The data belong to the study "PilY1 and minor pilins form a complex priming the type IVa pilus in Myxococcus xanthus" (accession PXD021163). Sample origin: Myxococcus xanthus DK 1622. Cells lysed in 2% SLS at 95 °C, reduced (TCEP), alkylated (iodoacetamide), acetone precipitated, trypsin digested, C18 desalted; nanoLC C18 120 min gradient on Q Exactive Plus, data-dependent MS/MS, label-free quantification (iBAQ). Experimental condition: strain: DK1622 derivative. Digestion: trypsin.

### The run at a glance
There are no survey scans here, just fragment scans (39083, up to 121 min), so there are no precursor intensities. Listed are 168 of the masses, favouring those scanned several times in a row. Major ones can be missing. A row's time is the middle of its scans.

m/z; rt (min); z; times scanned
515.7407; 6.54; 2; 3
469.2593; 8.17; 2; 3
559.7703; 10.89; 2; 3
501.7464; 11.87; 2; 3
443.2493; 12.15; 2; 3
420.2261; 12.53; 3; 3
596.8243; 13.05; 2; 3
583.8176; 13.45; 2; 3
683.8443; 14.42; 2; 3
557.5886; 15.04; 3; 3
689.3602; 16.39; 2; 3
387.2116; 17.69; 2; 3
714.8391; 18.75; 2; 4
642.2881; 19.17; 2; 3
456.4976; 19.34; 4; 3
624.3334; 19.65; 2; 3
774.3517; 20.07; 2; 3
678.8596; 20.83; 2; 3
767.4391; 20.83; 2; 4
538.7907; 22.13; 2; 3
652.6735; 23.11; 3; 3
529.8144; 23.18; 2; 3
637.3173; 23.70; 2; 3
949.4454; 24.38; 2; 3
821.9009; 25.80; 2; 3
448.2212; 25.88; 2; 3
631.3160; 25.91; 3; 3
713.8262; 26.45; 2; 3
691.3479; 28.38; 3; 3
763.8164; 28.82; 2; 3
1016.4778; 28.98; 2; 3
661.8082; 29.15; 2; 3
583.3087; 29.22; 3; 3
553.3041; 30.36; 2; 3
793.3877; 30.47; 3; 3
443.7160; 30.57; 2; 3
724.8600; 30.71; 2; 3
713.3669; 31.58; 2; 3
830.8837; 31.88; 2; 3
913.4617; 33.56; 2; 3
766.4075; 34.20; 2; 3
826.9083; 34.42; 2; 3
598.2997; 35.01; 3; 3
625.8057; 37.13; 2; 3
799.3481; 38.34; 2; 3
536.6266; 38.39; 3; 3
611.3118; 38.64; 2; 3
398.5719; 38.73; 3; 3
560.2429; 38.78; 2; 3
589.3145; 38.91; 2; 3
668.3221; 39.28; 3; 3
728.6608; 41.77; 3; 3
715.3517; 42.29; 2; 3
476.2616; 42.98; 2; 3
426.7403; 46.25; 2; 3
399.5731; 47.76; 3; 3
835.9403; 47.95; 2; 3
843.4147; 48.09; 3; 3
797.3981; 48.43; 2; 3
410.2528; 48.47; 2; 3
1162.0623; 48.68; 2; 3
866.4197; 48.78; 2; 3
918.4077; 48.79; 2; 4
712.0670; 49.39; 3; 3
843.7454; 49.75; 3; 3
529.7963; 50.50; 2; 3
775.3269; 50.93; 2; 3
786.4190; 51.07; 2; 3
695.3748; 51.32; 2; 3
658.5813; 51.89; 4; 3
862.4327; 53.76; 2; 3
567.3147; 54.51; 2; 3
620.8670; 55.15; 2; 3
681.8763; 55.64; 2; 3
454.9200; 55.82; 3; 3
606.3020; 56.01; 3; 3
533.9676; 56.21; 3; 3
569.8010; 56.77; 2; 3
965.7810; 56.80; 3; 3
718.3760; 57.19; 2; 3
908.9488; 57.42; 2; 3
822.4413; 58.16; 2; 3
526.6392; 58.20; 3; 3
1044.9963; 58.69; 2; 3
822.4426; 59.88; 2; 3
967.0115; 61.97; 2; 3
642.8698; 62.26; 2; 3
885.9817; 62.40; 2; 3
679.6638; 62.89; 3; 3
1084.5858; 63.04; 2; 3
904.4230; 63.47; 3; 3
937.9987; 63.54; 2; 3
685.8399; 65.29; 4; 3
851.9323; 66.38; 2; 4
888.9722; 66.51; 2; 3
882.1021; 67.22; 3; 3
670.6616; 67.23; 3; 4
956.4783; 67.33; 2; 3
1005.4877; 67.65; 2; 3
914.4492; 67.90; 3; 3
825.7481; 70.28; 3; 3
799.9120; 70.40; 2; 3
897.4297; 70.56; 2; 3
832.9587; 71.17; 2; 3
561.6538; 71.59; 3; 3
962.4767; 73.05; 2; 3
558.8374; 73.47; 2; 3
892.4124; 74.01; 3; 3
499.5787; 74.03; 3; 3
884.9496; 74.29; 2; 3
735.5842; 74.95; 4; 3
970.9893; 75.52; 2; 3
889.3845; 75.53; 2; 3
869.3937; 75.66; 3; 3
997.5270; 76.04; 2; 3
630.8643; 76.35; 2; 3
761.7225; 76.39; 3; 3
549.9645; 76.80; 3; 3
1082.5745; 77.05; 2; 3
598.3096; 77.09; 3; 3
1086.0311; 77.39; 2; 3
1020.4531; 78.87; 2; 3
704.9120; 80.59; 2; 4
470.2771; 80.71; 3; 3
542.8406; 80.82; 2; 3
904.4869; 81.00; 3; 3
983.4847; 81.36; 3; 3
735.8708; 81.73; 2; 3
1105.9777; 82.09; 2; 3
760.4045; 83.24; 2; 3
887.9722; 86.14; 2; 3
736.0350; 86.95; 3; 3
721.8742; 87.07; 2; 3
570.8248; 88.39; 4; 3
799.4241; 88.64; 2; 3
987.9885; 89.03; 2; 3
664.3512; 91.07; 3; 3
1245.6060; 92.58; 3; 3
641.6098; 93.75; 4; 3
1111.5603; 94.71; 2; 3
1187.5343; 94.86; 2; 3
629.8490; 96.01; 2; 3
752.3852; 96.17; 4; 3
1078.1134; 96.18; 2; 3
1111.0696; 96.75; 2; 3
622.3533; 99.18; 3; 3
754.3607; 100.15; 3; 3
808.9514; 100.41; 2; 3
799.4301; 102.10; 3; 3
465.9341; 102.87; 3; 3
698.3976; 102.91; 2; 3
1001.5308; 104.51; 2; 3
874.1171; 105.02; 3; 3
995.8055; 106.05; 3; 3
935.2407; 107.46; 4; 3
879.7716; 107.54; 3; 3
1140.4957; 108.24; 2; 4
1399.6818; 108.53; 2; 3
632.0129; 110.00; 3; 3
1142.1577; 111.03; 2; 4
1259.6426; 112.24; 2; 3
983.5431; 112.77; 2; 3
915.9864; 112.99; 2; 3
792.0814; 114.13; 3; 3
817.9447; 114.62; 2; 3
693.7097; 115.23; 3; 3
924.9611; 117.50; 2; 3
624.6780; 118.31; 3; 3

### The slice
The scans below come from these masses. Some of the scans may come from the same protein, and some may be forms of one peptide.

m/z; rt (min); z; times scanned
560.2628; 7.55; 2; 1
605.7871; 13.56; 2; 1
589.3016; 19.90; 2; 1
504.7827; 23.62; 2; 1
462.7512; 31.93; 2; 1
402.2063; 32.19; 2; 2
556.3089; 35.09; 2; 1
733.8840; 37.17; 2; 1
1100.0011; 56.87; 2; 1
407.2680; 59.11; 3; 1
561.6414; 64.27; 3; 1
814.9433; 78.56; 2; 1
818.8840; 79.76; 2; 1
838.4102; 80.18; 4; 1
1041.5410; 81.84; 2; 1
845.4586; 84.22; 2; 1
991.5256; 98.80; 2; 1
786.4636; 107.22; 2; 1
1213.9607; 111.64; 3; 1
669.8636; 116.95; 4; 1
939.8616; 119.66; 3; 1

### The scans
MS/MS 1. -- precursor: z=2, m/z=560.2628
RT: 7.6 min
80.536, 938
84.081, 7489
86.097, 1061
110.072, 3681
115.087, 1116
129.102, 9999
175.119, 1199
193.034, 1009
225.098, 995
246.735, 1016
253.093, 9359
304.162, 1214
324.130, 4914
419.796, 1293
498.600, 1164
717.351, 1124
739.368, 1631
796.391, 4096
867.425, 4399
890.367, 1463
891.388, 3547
First choice: DHAGPGPESPR [strong, 90%]
From: histidine kinase (MXAN_2606, Q1D948)
Fragment assignments: 110.072: Imm-H | 175.119: y1 | 225.098: a2 | 253.093: b2 | 324.130: b3 | 739.368: y7 | 796.391: y8 | 867.425: y9

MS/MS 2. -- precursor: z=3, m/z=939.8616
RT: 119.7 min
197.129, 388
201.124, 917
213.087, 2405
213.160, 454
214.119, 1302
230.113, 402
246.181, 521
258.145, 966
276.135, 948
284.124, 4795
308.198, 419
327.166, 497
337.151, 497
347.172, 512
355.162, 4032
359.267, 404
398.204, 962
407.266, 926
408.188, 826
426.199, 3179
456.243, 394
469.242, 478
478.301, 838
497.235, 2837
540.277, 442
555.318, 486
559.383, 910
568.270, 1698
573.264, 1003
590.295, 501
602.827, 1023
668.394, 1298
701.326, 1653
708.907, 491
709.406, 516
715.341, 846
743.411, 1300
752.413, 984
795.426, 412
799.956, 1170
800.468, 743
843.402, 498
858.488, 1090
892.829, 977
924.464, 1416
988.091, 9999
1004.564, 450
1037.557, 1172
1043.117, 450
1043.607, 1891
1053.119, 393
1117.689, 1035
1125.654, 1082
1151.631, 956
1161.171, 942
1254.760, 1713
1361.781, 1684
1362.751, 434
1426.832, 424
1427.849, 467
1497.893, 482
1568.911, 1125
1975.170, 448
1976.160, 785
First choice: AAPDAAAFQPPLVAATAHGFAALVSLLVK [very strong, 99%]
From: Ankyrin repeat protein (MXAN_2162, Q1DAD8)
Fragment assignments: 201.124: int SL | 213.087: int PD | 213.160: int LV | 214.119: int AAA | 246.181: y2 | 276.135: int FQ | 284.124: int APD | 308.198: int PPL | 327.166: a4 | 337.151: b4-H2O | 347.172: int AFQ | 355.162: b4 | 359.267: y3 | 398.204: a5 | 407.266: int PPLV | 408.188: b5-H2O | 426.199: b5 | 469.242: a6 | 478.301: int PPLVA | 497.235: b6 | 540.277: a7 | 559.383: y5 | 568.270: b7 | 573.264: int PDAAAF | 715.341: b8 | 843.402: b9 | 988.091: y20++ | 1043.117: y21-H2O++ | 1043.607: y21-NH3++ | 1117.689: y11 | 1125.654: y22++ | 1161.171: y23++ | 1254.760: y12 | 1426.832: y14 | 1497.893: y15 | 1568.911: y16 | 1975.170: y20 | 1976.160: y20 isotope

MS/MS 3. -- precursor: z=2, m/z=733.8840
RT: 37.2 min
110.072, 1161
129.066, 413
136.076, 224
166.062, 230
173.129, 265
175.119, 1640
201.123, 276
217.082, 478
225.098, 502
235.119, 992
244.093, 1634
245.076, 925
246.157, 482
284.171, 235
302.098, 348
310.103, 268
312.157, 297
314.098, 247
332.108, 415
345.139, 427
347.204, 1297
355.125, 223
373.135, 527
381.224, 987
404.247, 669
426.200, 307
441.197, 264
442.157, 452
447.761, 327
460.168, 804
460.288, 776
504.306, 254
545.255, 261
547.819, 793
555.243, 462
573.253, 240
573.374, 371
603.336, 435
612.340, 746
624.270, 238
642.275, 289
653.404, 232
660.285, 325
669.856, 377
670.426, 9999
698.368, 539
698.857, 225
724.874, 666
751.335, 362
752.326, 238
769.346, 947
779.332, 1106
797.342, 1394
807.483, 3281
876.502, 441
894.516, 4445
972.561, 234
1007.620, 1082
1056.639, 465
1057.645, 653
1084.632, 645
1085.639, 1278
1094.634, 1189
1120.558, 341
First choice: no peptide assigned

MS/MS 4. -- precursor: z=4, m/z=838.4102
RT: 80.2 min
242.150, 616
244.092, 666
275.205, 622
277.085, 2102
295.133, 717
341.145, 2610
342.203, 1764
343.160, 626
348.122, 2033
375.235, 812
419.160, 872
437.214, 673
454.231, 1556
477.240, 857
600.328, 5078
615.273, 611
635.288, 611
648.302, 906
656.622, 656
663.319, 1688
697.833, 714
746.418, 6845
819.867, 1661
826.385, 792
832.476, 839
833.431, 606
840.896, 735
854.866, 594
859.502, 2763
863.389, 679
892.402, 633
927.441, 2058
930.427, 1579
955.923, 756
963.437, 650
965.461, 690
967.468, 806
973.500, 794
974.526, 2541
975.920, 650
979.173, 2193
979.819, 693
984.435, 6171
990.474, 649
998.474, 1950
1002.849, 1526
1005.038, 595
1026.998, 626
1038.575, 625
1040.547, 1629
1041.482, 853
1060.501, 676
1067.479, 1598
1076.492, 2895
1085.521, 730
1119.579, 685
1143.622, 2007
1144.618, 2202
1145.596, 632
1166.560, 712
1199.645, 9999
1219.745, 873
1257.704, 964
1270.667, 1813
First choice: VREDDSEVHVEVEDSGQGIAPQDIPVIFDR [very strong, 99%]
From: histidine kinase (MXAN_2606, Q1D948)
Fragment assignments: 242.150: int GIA | 244.092: int QD | 341.145: int PQD | 437.214: y3 | 454.231: int PQDI | 600.328: y10++ | 615.273: b5 | 648.302: b11++ | 656.622: b18+++ | 697.833: b12++ | 746.418: y6 | 819.867: b14++ | 854.866: b15-NH3++ | 859.502: y7 | 863.389: b15++ | 930.427: b8 | 955.923: b17++ | 974.526: y8 | 975.920: b18-NH3++ | 984.435: b18++ | 1067.479: b9 | 1076.492: b20++ | 1166.560: b10 | 1199.645: y10 | 1270.667: y11

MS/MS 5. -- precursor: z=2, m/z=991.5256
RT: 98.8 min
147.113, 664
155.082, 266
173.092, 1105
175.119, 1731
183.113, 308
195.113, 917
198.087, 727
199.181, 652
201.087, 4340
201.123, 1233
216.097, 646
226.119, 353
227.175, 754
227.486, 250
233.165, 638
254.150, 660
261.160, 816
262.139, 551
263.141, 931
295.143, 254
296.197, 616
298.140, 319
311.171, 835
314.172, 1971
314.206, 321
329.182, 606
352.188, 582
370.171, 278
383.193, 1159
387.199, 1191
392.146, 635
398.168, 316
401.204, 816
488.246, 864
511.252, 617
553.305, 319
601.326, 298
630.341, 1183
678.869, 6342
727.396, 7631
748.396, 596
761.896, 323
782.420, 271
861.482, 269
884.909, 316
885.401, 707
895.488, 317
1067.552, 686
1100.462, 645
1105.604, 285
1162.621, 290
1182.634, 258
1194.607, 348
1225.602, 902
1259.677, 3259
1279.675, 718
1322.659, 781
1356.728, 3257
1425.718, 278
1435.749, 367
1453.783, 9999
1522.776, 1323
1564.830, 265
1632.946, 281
First choice: AELSQPPPGPFLFLTPDR [very strong, 99%]
From: Chemotaxis protein CheW (cheW, Q1D8X1)
Fragment assignments: 155.082: int PG | 173.092: a2 | 175.119: y1 | 183.113: int LS-H2O | 195.113: int PP | 198.087: int SQ-H2O | 201.087: b2 | 201.123: int LS | 216.097: int SQ | 226.119: int QP | 233.165: int FL-CO | 261.160: int FL | 311.171: int LSQ-H2O | 314.172: b3 | 329.182: int LSQ | 370.171: y3-NH3 | 383.193: b4-H2O | 387.199: y3 | 401.204: b4 | 488.246: y4 | 511.252: b5-H2O | 553.305: y9++ | 601.326: y5 | 630.341: y11++ | 678.869: y12++ | 727.396: y13++ | 748.396: y6 | 782.420: y14-H2O++ | 861.482: y7 | 1105.604: y9 | 1162.621: y10 | 1259.677: y11 | 1356.728: y12 | 1453.783: y13

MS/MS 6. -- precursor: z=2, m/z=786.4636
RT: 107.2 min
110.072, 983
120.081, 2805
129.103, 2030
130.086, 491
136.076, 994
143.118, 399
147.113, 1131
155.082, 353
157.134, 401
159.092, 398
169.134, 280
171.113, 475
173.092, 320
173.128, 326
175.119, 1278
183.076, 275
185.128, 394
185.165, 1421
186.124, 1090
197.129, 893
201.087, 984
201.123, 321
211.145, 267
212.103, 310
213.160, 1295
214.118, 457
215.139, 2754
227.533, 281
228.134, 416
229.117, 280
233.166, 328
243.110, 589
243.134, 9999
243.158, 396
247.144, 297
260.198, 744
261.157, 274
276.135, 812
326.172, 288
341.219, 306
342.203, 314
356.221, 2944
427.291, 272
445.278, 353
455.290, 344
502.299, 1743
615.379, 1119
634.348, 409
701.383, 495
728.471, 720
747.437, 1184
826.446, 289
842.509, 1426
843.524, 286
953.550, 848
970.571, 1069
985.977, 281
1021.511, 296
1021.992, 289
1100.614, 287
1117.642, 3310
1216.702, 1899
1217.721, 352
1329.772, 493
First choice: IEIVFQNLLGNALK [very strong, 99%]
From: histidine kinase (MXAN_2606, Q1D948)
Fragment assignments: 120.081: Imm-F | 129.103: y1-H2O | 130.086: y1-NH3 | 143.118: int LG-CO | 147.113: y1 | 157.134: int AL-CO | 171.113: int LG | 185.128: int AL | 185.165: int IV-CO | 213.160: int IV | 215.139: a2 | 228.134: int NL | 243.110: int QN | 243.134: b2 | 247.144: int VF | 260.198: y2 | 276.135: int FQ | 341.219: int NLL | 342.203: int EIV | 356.221: b3 | 427.291: a4 | 445.278: y4 | 455.290: b4 | 502.299: y5 | 615.379: y6 | 728.471: y7 | 826.446: b7-H2O | 842.509: y8 | 953.550: y9-NH3 | 970.571: y9 | 1100.614: y10-NH3 | 1117.642: y10 | 1216.702: y11 | 1329.772: y12

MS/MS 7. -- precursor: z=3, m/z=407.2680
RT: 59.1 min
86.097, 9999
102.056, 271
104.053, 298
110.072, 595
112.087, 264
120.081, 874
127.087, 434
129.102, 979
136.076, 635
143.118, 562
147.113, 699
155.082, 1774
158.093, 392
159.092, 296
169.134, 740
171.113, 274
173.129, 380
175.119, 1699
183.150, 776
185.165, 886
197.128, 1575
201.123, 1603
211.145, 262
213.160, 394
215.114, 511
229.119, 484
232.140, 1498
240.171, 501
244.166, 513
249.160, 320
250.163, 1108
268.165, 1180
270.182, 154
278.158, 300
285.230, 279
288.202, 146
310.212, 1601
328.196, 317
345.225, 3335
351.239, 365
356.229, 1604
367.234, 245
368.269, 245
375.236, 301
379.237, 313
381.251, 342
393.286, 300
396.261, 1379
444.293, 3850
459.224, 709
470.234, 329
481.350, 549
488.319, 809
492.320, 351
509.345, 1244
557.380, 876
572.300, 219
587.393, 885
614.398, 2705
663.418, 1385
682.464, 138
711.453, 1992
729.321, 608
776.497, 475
First choice: KAPVLPGIVIGR [very strong, 99%]
From: Lipoprotein releasing system, transmembrane protein, LolC/E family (MXAN_4730, Q1D381)
Fragment assignments: 86.097: Imm-L/I | 112.087: Imm-R-NH3 | 127.087: int PG-CO | 143.118: int GI-CO | 155.082: int PG | 158.093: y1-NH3 | 169.134: int PV-CO | 171.113: int GI | 175.119: y1 | 183.150: int LP-CO | 185.165: int VL-CO | 197.128: int PV | 211.145: int LP | 213.160: int VL | 215.114: y2-NH3 | 232.140: y2 | 268.165: int APV | 270.182: int GIV | 310.212: int PVL | 328.196: y3-NH3 | 345.225: y3 | 356.229: y7++ | 367.234: int VLPG | 379.237: b4-NH3 | 381.251: int APVL | 396.261: b4 | 444.293: y4 | 481.350: a5 | 492.320: b5-NH3 | 509.345: b5 | 557.380: y5 | 614.398: y6 | 663.418: b7 | 711.453: y7 | 776.497: b8

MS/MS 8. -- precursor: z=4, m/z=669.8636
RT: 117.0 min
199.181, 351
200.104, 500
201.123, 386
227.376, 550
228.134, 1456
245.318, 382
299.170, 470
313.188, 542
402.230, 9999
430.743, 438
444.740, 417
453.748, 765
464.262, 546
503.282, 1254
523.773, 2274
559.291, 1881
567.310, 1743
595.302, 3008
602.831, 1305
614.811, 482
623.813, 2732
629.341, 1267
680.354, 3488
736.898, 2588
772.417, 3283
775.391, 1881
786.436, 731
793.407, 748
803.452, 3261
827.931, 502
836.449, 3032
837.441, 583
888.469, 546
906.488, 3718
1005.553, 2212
First choice: ALAHAMPTLVQALIEAGADPFIRDR [very strong, 99%]
From: Ankyrin repeat protein (MXAN_2162, Q1DAD8)
Fragment assignments: 200.104: int QA | 228.134: int VQ | 299.170: int VQA | 313.188: int QAL | 402.230: y6++ | 444.740: b9-H2O++ | 453.748: b9++ | 464.262: b5 | 503.282: b10++ | 523.773: y9++ | 559.291: y10++ | 567.310: b11++ | 595.302: b6 | 602.831: b12++ | 614.811: y11-H2O++ | 623.813: y11++ | 629.341: int PFIRD | 680.354: y12++ | 736.898: y13++ | 772.417: y14++ | 775.391: b8-H2O | 793.407: b8 | 803.452: y6 | 827.931: y15-NH3++ | 836.449: y15++ | 888.469: b9-H2O | 906.488: b9 | 1005.553: b10

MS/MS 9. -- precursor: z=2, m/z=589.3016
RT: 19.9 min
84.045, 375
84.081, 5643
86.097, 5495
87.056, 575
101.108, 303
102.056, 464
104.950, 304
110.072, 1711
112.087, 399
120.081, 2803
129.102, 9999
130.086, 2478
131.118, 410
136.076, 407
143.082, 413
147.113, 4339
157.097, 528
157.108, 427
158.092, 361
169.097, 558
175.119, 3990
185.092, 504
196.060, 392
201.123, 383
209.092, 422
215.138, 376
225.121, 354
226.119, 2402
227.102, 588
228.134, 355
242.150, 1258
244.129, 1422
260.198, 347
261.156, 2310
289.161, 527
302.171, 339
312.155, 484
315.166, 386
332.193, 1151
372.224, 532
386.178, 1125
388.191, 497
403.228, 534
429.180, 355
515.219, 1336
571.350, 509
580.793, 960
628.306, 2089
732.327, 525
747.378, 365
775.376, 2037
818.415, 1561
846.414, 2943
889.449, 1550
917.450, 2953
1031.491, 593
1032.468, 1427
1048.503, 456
First choice: RNDEIFAANK [very strong, 99%]
From: histidine kinase (MXAN_2606, Q1D948)
Fragment assignments: 84.045: Imm-E-H2O | 84.081: Imm-K-NH3 | 86.097: Imm-L/I | 87.056: Imm-N | 101.108: Imm-K | 102.056: Imm-E | 112.087: Imm-R-NH3 | 120.081: Imm-F | 129.102: y1-H2O | 130.086: y1-NH3 | 143.082: int AA | 147.113: y1 | 244.129: y2-NH3 | 261.156: y2 | 315.166: y3-NH3 | 332.193: y3 | 386.178: b3 | 388.191: b6++ | 403.228: y4 | 515.219: b4 | 580.793: precursor-NH3++ | 628.306: b5 | 747.378: a6 | 775.376: b6 | 818.415: a7 | 846.414: b7 | 889.449: y8-H2O | 917.450: b8 | 1031.491: b9

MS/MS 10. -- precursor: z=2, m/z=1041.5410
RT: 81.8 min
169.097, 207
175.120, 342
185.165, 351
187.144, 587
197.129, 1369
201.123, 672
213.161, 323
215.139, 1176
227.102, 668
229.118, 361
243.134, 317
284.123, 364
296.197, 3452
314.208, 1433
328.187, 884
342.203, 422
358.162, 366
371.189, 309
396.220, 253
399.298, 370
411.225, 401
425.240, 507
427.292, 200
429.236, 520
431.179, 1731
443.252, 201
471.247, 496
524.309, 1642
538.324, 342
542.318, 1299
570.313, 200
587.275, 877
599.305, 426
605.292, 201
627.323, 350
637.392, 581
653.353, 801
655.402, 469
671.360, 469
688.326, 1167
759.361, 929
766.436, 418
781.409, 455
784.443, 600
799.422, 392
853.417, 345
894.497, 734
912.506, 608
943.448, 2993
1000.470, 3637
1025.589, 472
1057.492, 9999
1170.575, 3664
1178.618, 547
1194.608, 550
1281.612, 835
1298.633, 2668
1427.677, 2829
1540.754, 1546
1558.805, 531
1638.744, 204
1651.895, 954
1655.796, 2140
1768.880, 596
First choice: LTVLDLEQLGGPSATRPEGE [very strong, 99%]
From: Chemotaxis protein CheW (cheW, Q1D8X1)
Fragment assignments: 185.165: int VL-CO | 187.144: a2 | 197.129: b2-H2O | 201.123: int TV | 213.161: int VL | 215.139: b2 | 227.102: int PE | 229.118: int LD | 243.134: int LE | 284.123: int PEG | 296.197: b3-H2O | 314.208: b3 | 328.187: int VLD | 342.203: int LDL | 358.162: int DLE | 399.298: a4 | 427.292: b4 | 429.236: int TVLD | 431.179: y4 | 471.247: int LDLE | 524.309: b5-H2O | 542.318: b5 | 587.275: y5 | 637.392: b6-H2O | 655.402: b6 | 688.326: y6 | 759.361: y7 | 766.436: b7-H2O | 784.443: b7 | 894.497: b8-H2O | 912.506: b8 | 943.448: y9 | 1000.470: y10 | 1025.589: b9 | 1057.492: y11 | 1170.575: y12 | 1281.612: y13-NH3 | 1298.633: y13 | 1427.677: y14 | 1540.754: y15 | 1651.895: b16 | 1655.796: y16 | 1768.880: y17

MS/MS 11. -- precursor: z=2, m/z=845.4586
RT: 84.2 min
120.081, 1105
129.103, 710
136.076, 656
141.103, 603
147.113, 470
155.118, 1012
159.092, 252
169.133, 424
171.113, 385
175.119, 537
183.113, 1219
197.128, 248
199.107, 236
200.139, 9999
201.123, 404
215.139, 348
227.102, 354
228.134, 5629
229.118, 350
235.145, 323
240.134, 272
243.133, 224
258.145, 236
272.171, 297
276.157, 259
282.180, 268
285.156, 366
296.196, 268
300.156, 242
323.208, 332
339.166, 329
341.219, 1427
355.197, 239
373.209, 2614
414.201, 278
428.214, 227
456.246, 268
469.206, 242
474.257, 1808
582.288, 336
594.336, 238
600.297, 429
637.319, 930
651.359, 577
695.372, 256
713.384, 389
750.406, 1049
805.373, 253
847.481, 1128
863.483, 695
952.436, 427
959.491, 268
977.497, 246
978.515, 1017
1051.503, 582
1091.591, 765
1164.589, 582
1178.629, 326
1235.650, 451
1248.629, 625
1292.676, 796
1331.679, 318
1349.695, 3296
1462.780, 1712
First choice: NILGGGSLDILYTPEK [very strong, 99%]
From: Lipoprotein releasing system, transmembrane protein, LolC/E family (MXAN_4730, Q1D381)
Fragment assignments: 129.103: y1-H2O | 136.076: Imm-Y | 147.113: y1 | 171.113: int LG | 183.113: int SL-H2O | 199.107: int TP | 200.139: a2 | 201.123: int SL | 227.102: int PE | 228.134: b2 | 229.118: int LD | 258.145: y2-H2O | 276.157: y2 | 285.156: int LGGG | 323.208: b3-H2O | 341.219: b3 | 355.197: y3-H2O | 373.209: y3 | 456.246: y4-H2O | 474.257: y4 | 582.288: b7-NH3 | 637.319: y5 | 695.372: b8-NH3 | 750.406: y6 | 863.483: y7 | 978.515: y8 | 1091.591: y9 | 1178.629: y10 | 1235.650: y11 | 1292.676: y12 | 1331.679: y13-H2O | 1349.695: y13 | 1462.780: y14
Apparently also in the isolation window: EINAVIVFDVSGEGGGK [z=2] - 243.133: b2 | 428.214: b4 | 805.373: y9 | 952.436: y10 | 1051.503: y11 | 1164.589: y12

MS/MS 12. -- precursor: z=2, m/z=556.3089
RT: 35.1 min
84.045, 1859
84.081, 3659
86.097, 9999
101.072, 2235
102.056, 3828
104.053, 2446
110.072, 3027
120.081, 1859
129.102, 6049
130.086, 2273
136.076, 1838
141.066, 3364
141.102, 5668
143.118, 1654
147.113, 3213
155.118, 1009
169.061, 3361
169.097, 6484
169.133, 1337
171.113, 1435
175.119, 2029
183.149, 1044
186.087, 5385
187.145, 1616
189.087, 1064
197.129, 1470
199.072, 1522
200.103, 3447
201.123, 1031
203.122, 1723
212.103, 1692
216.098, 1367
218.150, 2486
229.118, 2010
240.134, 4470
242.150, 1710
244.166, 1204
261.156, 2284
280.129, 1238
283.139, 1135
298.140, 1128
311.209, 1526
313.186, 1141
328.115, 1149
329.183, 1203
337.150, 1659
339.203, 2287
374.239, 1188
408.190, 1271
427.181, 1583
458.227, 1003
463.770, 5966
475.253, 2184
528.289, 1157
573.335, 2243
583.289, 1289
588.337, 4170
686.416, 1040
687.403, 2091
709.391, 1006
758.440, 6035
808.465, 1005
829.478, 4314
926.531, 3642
First choice: ANPAAVIQEAK [very strong, 99%]
From: Co-chaperone DjlA N-terminal domain-containing protein (MXAN_1168, Q1DD45)
Fragment assignments: 84.045: Imm-E-H2O | 84.081: Imm-K-NH3 | 86.097: Imm-L/I | 101.072: Imm-Q | 102.056: Imm-E | 129.102: y1-H2O | 130.086: y1-NH3 | 147.113: y1 | 169.061: b2-NH3 | 186.087: b2 | 201.123: y2-NH3 | 218.150: y2 | 240.134: int PAA | 242.150: int AAV | 283.139: b3 | 329.183: y3-H2O | 337.150: b4-NH3 | 339.203: int PAAV | 408.190: b5-NH3 | 458.227: y4-NH3 | 463.770: y9++ | 475.253: y4 | 588.337: y5 | 687.403: y6 | 758.440: y7 | 829.478: y8 | 926.531: y9

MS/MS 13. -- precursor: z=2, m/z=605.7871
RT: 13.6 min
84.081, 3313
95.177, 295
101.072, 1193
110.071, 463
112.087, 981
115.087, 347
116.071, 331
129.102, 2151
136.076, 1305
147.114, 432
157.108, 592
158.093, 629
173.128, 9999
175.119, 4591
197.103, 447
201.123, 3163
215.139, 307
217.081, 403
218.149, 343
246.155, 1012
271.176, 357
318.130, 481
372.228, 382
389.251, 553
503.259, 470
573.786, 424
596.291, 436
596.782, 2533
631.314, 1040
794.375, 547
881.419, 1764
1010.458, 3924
First choice: TVESYQQEAR [very strong, 99%]
From: DUF2381 family protein (MXAN_1897, Q1DB31)
Fragment assignments: 101.072: Imm-Q | 112.087: Imm-R-NH3 | 136.076: Imm-Y | 157.108: y1-H2O | 158.093: y1-NH3 | 173.128: a2 | 175.119: y1 | 201.123: b2 | 217.081: int ES | 246.155: y2 | 503.259: y4 | 596.782: precursor-H2O++ | 631.314: y5 | 794.375: y6 | 881.419: y7 | 1010.458: y8

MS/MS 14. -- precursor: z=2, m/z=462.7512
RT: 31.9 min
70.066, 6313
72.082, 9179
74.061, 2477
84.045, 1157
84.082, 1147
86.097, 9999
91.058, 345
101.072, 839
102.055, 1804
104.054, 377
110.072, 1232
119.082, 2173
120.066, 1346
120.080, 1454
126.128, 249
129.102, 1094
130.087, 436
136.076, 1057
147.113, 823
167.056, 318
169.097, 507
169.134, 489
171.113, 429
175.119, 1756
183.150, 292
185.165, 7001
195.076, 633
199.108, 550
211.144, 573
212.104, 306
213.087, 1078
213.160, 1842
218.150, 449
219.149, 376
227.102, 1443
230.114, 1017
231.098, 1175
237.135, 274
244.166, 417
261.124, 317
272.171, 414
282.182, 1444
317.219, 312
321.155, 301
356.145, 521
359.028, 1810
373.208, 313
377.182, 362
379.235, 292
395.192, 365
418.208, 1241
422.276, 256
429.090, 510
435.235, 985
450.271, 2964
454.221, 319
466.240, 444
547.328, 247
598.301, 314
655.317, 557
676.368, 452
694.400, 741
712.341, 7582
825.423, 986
First choice: VLGGYPYR [very strong, 99%]
From: Lipoprotein releasing system, transmembrane protein, LolC/E family (MXAN_4730, Q1D381)
Fragment assignments: 70.066: Imm-P | 72.082: Imm-V | 86.097: Imm-L/I | 136.076: Imm-Y | 171.113: int LG | 175.119: y1 | 185.165: a2 | 213.160: b2 | 261.124: int YP | 321.155: y2-NH3 | 418.208: y3-NH3 | 435.235: y3 | 598.301: y4 | 655.317: y5 | 712.341: y6 | 825.423: y7

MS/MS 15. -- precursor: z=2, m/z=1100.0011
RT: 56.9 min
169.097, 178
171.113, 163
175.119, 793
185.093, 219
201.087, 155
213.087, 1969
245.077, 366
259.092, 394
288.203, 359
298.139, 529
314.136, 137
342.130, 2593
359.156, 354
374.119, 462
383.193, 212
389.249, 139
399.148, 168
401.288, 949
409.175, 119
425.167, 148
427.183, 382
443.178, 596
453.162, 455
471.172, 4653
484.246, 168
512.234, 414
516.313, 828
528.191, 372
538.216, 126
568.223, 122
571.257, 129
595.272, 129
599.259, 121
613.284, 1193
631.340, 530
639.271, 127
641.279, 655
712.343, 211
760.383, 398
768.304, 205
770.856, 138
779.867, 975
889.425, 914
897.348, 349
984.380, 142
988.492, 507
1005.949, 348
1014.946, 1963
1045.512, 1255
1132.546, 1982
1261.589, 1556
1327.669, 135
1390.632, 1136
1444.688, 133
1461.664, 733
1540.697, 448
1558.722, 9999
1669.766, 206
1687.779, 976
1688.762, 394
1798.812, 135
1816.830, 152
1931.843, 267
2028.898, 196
First choice: GLPDEEPAEESGVEEDDIIR [very strong, 99%]
From: Lipoprotein releasing system, transmembrane protein, LolC/E family (MXAN_4730, Q1D381)
Fragment assignments: 169.097: int PA | 171.113: b2 | 175.119: y1 | 185.093: int PD-CO | 201.087: int AE | 213.087: int PD | 245.077: int DE | 259.092: int EE | 288.203: y2 | 298.139: int EPA | 342.130: int PDE | 374.119: int DEE | 383.193: b4 | 401.288: y3 | 427.183: int EEPA | 471.172: int PDEE | 512.234: b5 | 516.313: y4 | 568.223: int PDEEP | 613.284: a6 | 631.340: y5 | 641.279: b6 | 760.383: y6 | 770.856: y14-H2O++ | 779.867: y14++ | 889.425: y7 | 988.492: y8 | 1005.949: y18-H2O++ | 1014.946: y18++ | 1045.512: y9 | 1132.546: y10 | 1261.589: y11 | 1390.632: y12 | 1461.664: y13 | 1558.722: y14 | 1669.766: y15-H2O | 1687.779: y15 | 1798.812: y16-H2O | 1931.843: y17 | 2028.898: y18

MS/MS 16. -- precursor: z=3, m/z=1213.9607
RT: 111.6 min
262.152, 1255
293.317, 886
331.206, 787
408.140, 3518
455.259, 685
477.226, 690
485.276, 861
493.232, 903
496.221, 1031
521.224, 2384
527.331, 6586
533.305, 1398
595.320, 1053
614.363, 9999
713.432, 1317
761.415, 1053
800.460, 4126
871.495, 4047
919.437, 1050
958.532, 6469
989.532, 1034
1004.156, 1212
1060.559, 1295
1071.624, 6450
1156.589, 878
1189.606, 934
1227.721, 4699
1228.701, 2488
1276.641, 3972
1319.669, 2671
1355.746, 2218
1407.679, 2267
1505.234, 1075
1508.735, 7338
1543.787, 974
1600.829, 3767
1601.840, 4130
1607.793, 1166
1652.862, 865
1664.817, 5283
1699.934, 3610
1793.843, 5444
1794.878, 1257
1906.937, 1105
First choice: no reliable match

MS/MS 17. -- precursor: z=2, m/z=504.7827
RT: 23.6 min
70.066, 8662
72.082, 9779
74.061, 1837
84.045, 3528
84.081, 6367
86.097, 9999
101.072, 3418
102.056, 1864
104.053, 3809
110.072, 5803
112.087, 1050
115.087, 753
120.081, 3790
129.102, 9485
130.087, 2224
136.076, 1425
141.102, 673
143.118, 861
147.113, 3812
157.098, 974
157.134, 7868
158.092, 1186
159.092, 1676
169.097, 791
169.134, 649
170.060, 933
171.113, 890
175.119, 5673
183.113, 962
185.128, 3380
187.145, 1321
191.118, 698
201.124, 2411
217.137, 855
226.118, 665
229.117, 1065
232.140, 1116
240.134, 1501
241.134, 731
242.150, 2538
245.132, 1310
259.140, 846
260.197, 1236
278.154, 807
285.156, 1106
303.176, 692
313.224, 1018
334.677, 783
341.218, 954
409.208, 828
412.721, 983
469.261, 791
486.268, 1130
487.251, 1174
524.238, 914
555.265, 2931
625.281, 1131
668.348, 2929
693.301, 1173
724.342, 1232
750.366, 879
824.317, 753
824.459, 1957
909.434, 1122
First choice: ALGVLGHEGR [very strong, 99%]
From: histidine kinase (MXAN_4043, Q1D551)
Fragment assignments: 72.082: Imm-V | 84.045: Imm-E-H2O | 86.097: Imm-L/I | 102.056: Imm-E | 110.072: Imm-H | 112.087: Imm-R-NH3 | 157.134: a2 | 158.092: y1-NH3 | 175.119: y1 | 185.128: b2 | 232.140: y2 | 242.150: b3 | 313.224: a4 | 334.677: y6++ | 341.218: b4 | 412.721: y8++ | 469.261: y9++ | 555.265: y5 | 668.348: y6

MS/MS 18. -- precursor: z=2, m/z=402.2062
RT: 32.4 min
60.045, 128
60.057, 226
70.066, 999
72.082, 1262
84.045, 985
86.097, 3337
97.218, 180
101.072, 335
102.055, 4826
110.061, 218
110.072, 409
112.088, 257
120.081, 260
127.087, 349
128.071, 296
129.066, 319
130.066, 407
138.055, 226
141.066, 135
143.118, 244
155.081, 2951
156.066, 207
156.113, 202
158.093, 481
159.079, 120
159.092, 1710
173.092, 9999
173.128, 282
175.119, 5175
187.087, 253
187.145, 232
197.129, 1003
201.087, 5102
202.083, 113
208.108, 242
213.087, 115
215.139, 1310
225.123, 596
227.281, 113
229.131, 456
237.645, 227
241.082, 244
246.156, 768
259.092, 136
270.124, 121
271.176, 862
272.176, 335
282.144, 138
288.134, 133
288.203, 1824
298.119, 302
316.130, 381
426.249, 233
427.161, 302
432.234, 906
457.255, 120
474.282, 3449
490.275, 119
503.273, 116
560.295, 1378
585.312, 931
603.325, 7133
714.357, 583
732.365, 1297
First choice: AENGGSIR [very weak, 35%]; or anything else [moderate, 65%]
From: histidine kinase (MXAN_4043, Q1D551), if the peptide is right
Fragment assignments: 60.045: Imm-S | 84.045: Imm-E-H2O | 86.097: Imm-L/I | 102.055: Imm-E | 112.088: Imm-R-NH3 | 158.093: y1-NH3 | 173.092: a2 | 175.119: y1 | 201.087: b2 | 202.083: int GGS | 271.176: y2-NH3 | 288.203: y2 | 585.312: y6-H2O | 603.325: y6 | 714.357: y7-H2O | 732.365: y7

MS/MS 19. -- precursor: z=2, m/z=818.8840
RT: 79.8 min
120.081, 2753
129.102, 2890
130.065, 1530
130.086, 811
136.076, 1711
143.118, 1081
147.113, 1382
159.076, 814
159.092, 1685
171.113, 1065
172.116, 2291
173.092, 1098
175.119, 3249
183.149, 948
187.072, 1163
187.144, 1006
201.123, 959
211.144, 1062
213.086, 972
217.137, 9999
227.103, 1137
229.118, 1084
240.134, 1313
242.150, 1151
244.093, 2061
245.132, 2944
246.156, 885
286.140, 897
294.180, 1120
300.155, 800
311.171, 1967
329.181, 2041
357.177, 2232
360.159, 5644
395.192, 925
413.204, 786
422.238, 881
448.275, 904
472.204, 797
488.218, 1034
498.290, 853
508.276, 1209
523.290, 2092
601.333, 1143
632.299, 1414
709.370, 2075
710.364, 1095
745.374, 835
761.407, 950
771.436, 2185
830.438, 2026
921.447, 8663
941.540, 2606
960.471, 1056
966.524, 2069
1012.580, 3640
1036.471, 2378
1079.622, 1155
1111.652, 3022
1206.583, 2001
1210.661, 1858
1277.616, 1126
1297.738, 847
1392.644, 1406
First choice: MLDAGLDPDWTQFK [strong, 90%]
From: Ankyrin repeat protein (MXAN_2162, Q1DAD8)
Fragment assignments: 120.081: Imm-F | 129.102: y1-H2O | 130.086: y1-NH3 | 143.118: int GL-CO | 147.113: y1 | 159.076: int DA-CO | 159.092: Imm-W | 171.113: int GL | 187.072: int DA | 201.123: int LD-CO | 213.086: int DP | 217.137: a2 | 229.118: int LD | 242.150: int AGL | 244.093: int DAG | 245.132: b2 | 286.140: int GLD | 294.180: y2 | 300.155: int LDA | 357.177: int LDAG | 360.159: b3 | 422.238: y3 | 488.218: b5 | 523.290: y4 | 709.370: y5 | 921.447: y7 | 1036.471: y8 | 1206.583: y10 | 1277.616: y11 | 1392.644: y12

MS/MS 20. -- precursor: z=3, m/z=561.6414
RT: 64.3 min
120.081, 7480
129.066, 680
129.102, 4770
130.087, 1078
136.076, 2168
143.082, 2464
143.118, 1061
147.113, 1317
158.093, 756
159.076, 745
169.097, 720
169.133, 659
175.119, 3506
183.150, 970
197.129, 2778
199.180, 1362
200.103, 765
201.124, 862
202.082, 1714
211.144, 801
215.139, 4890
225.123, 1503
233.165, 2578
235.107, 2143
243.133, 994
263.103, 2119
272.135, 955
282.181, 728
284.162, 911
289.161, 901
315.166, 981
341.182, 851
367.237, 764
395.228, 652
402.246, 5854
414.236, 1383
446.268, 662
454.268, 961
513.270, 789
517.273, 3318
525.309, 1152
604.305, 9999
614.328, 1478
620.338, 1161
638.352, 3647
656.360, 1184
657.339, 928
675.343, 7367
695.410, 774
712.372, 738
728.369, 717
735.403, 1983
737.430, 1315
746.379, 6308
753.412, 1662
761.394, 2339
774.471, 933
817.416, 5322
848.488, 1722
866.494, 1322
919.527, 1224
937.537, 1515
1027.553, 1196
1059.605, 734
First choice: ELGLKDPLAAASDLNR [very strong, 99%]
From: Lipoprotein releasing system, transmembrane protein, LolC/E family (MXAN_4730, Q1D381)
Fragment assignments: 143.082: int AA | 158.093: y1-NH3 | 159.076: int AS | 175.119: y1 | 183.150: int PL-CO | 211.144: int PL | 215.139: a2 | 225.123: b2-H2O | 243.133: b2 | 272.135: y2-NH3 | 282.181: int PLA | 289.161: y2 | 341.182: int KDP | 395.228: b4-H2O | 402.246: y3 | 414.236: int GLKD | 454.268: int LKDP | 517.273: y4 | 604.305: y5 | 638.352: b6-H2O | 656.360: b6 | 675.343: y6 | 728.369: y7-H2O | 735.403: b7-H2O | 746.379: y7 | 753.412: b7 | 817.416: y8 | 848.488: b8-H2O | 866.494: b8 | 919.527: b9-H2O | 937.537: b9 | 1027.553: y10

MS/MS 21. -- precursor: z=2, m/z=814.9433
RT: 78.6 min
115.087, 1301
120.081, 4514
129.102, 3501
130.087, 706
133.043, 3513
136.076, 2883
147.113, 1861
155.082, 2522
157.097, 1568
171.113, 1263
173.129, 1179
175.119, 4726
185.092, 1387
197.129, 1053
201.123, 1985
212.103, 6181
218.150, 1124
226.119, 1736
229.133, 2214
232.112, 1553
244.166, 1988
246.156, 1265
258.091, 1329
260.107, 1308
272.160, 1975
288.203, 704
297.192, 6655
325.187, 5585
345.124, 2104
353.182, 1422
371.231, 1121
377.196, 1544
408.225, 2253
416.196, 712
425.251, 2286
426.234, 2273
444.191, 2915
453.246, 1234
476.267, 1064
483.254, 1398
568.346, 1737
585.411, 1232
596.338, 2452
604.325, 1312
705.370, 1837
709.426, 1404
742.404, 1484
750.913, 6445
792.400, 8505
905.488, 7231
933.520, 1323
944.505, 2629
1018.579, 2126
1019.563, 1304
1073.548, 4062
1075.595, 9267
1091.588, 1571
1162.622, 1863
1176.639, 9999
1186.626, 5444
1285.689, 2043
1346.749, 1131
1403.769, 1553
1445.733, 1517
First choice: GAPGGLTGLISTQVMAR [very strong, 99%]
From: DUF2381 family protein (MXAN_1897, Q1DB31)
Fragment assignments: 175.119: y1 | 212.103: int PGG | 226.119: b3 | 229.133: y2-NH3 | 246.156: y2 | 272.160: int GLT | 325.187: int PGGL | 371.231: int GLIS | 377.196: y3 | 425.251: a6 | 426.234: int PGGLT | 453.246: b6 | 476.267: y4 | 483.254: int PGGLTG | 604.325: y5 | 705.370: y6 | 742.404: y15-NH3++ | 750.913: y15++ | 792.400: y7 | 905.488: y8 | 1018.579: y9 | 1075.595: y10 | 1176.639: y11 | 1346.749: y13 | 1403.769: y14

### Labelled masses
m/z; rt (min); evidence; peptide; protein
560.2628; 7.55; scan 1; DHAGPGPESPR; histidine kinase (Q1D948)
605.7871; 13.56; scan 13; TVESYQQEAR; DUF2381 family protein (Q1DB31)
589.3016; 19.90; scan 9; RNDEIFAANK; histidine kinase (Q1D948)
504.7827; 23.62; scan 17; ALGVLGHEGR; histidine kinase (Q1D551)
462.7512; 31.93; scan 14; VLGGYPYR; Lipoprotein releasing system, transmembrane protein, LolC/E family (Q1D381)
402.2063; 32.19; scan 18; AENGGSIR (only a guess); histidine kinase (Q1D551), if the peptide is right
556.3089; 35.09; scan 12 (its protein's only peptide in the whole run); ANPAAVIQEAK; Co-chaperone DjlA N-terminal domain-containing protein (Q1DD45) (rests on one peptide)
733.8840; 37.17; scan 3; unlabelled; -
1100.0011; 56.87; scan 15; GLPDEEPAEESGVEEDDIIR; Lipoprotein releasing system, transmembrane protein, LolC/E family (Q1D381)
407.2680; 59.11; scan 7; KAPVLPGIVIGR; Lipoprotein releasing system, transmembrane protein, LolC/E family (Q1D381)
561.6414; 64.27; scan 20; ELGLKDPLAAASDLNR; Lipoprotein releasing system, transmembrane protein, LolC/E family (Q1D381)
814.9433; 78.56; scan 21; GAPGGLTGLISTQVMAR; DUF2381 family protein (Q1DB31)
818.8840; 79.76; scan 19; MLDAGLDPDWTQFK; Ankyrin repeat protein (Q1DAD8)
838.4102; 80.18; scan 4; VREDDSEVHVEVEDSGQGIAPQDIPVIFDR; histidine kinase (Q1D948)
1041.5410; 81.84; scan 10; LTVLDLEQLGGPSATRPEGE; cheW
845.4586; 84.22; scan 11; NILGGGSLDILYTPEK; Lipoprotein releasing system, transmembrane protein, LolC/E family (Q1D381)
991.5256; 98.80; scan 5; AELSQPPPGPFLFLTPDR; cheW
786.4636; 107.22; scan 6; IEIVFQNLLGNALK; histidine kinase (Q1D948)
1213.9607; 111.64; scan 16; unlabelled; -
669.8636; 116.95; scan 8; ALAHAMPTLVQALIEAGADPFIRDR; Ankyrin repeat protein (Q1DAD8)
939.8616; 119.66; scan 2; AAPDAAAFQPPLVAATAHGFAALVSLLVK; Ankyrin repeat protein (Q1DAD8)

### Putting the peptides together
- Scans 1, 4, 6 and 9: 4 peptides of histidine kinase (MXAN_2606, Q1D948). These scans cover residues 277-286, 436-449, 460-489 and 589-599 of its 970 residues.
- Scans 2, 8 and 19: 3 peptides of Ankyrin repeat protein (MXAN_2162, Q1DAD8). These scans cover residues 64-92, 237-250 and 329-353 of its 386 residues.
- Scans 5 and 10: 2 peptides of Chemotaxis protein CheW (cheW, Q1D8X1). These scans cover residues 157-194 of its 194 residues.
- Scans 7, 11, 14, 15 and 20: 5 peptides of Lipoprotein releasing system, transmembrane protein, LolC/E family (MXAN_4730, Q1D381). These scans cover residues 344-359, 477-492, 497-516, 523-534 and 627-634 of its 789 residues.
- Scans 13 and 21: 2 peptides of DUF2381 family protein (MXAN_1897, Q1DB31). These scans cover residues 153-162 and 183-199 of its 318 residues.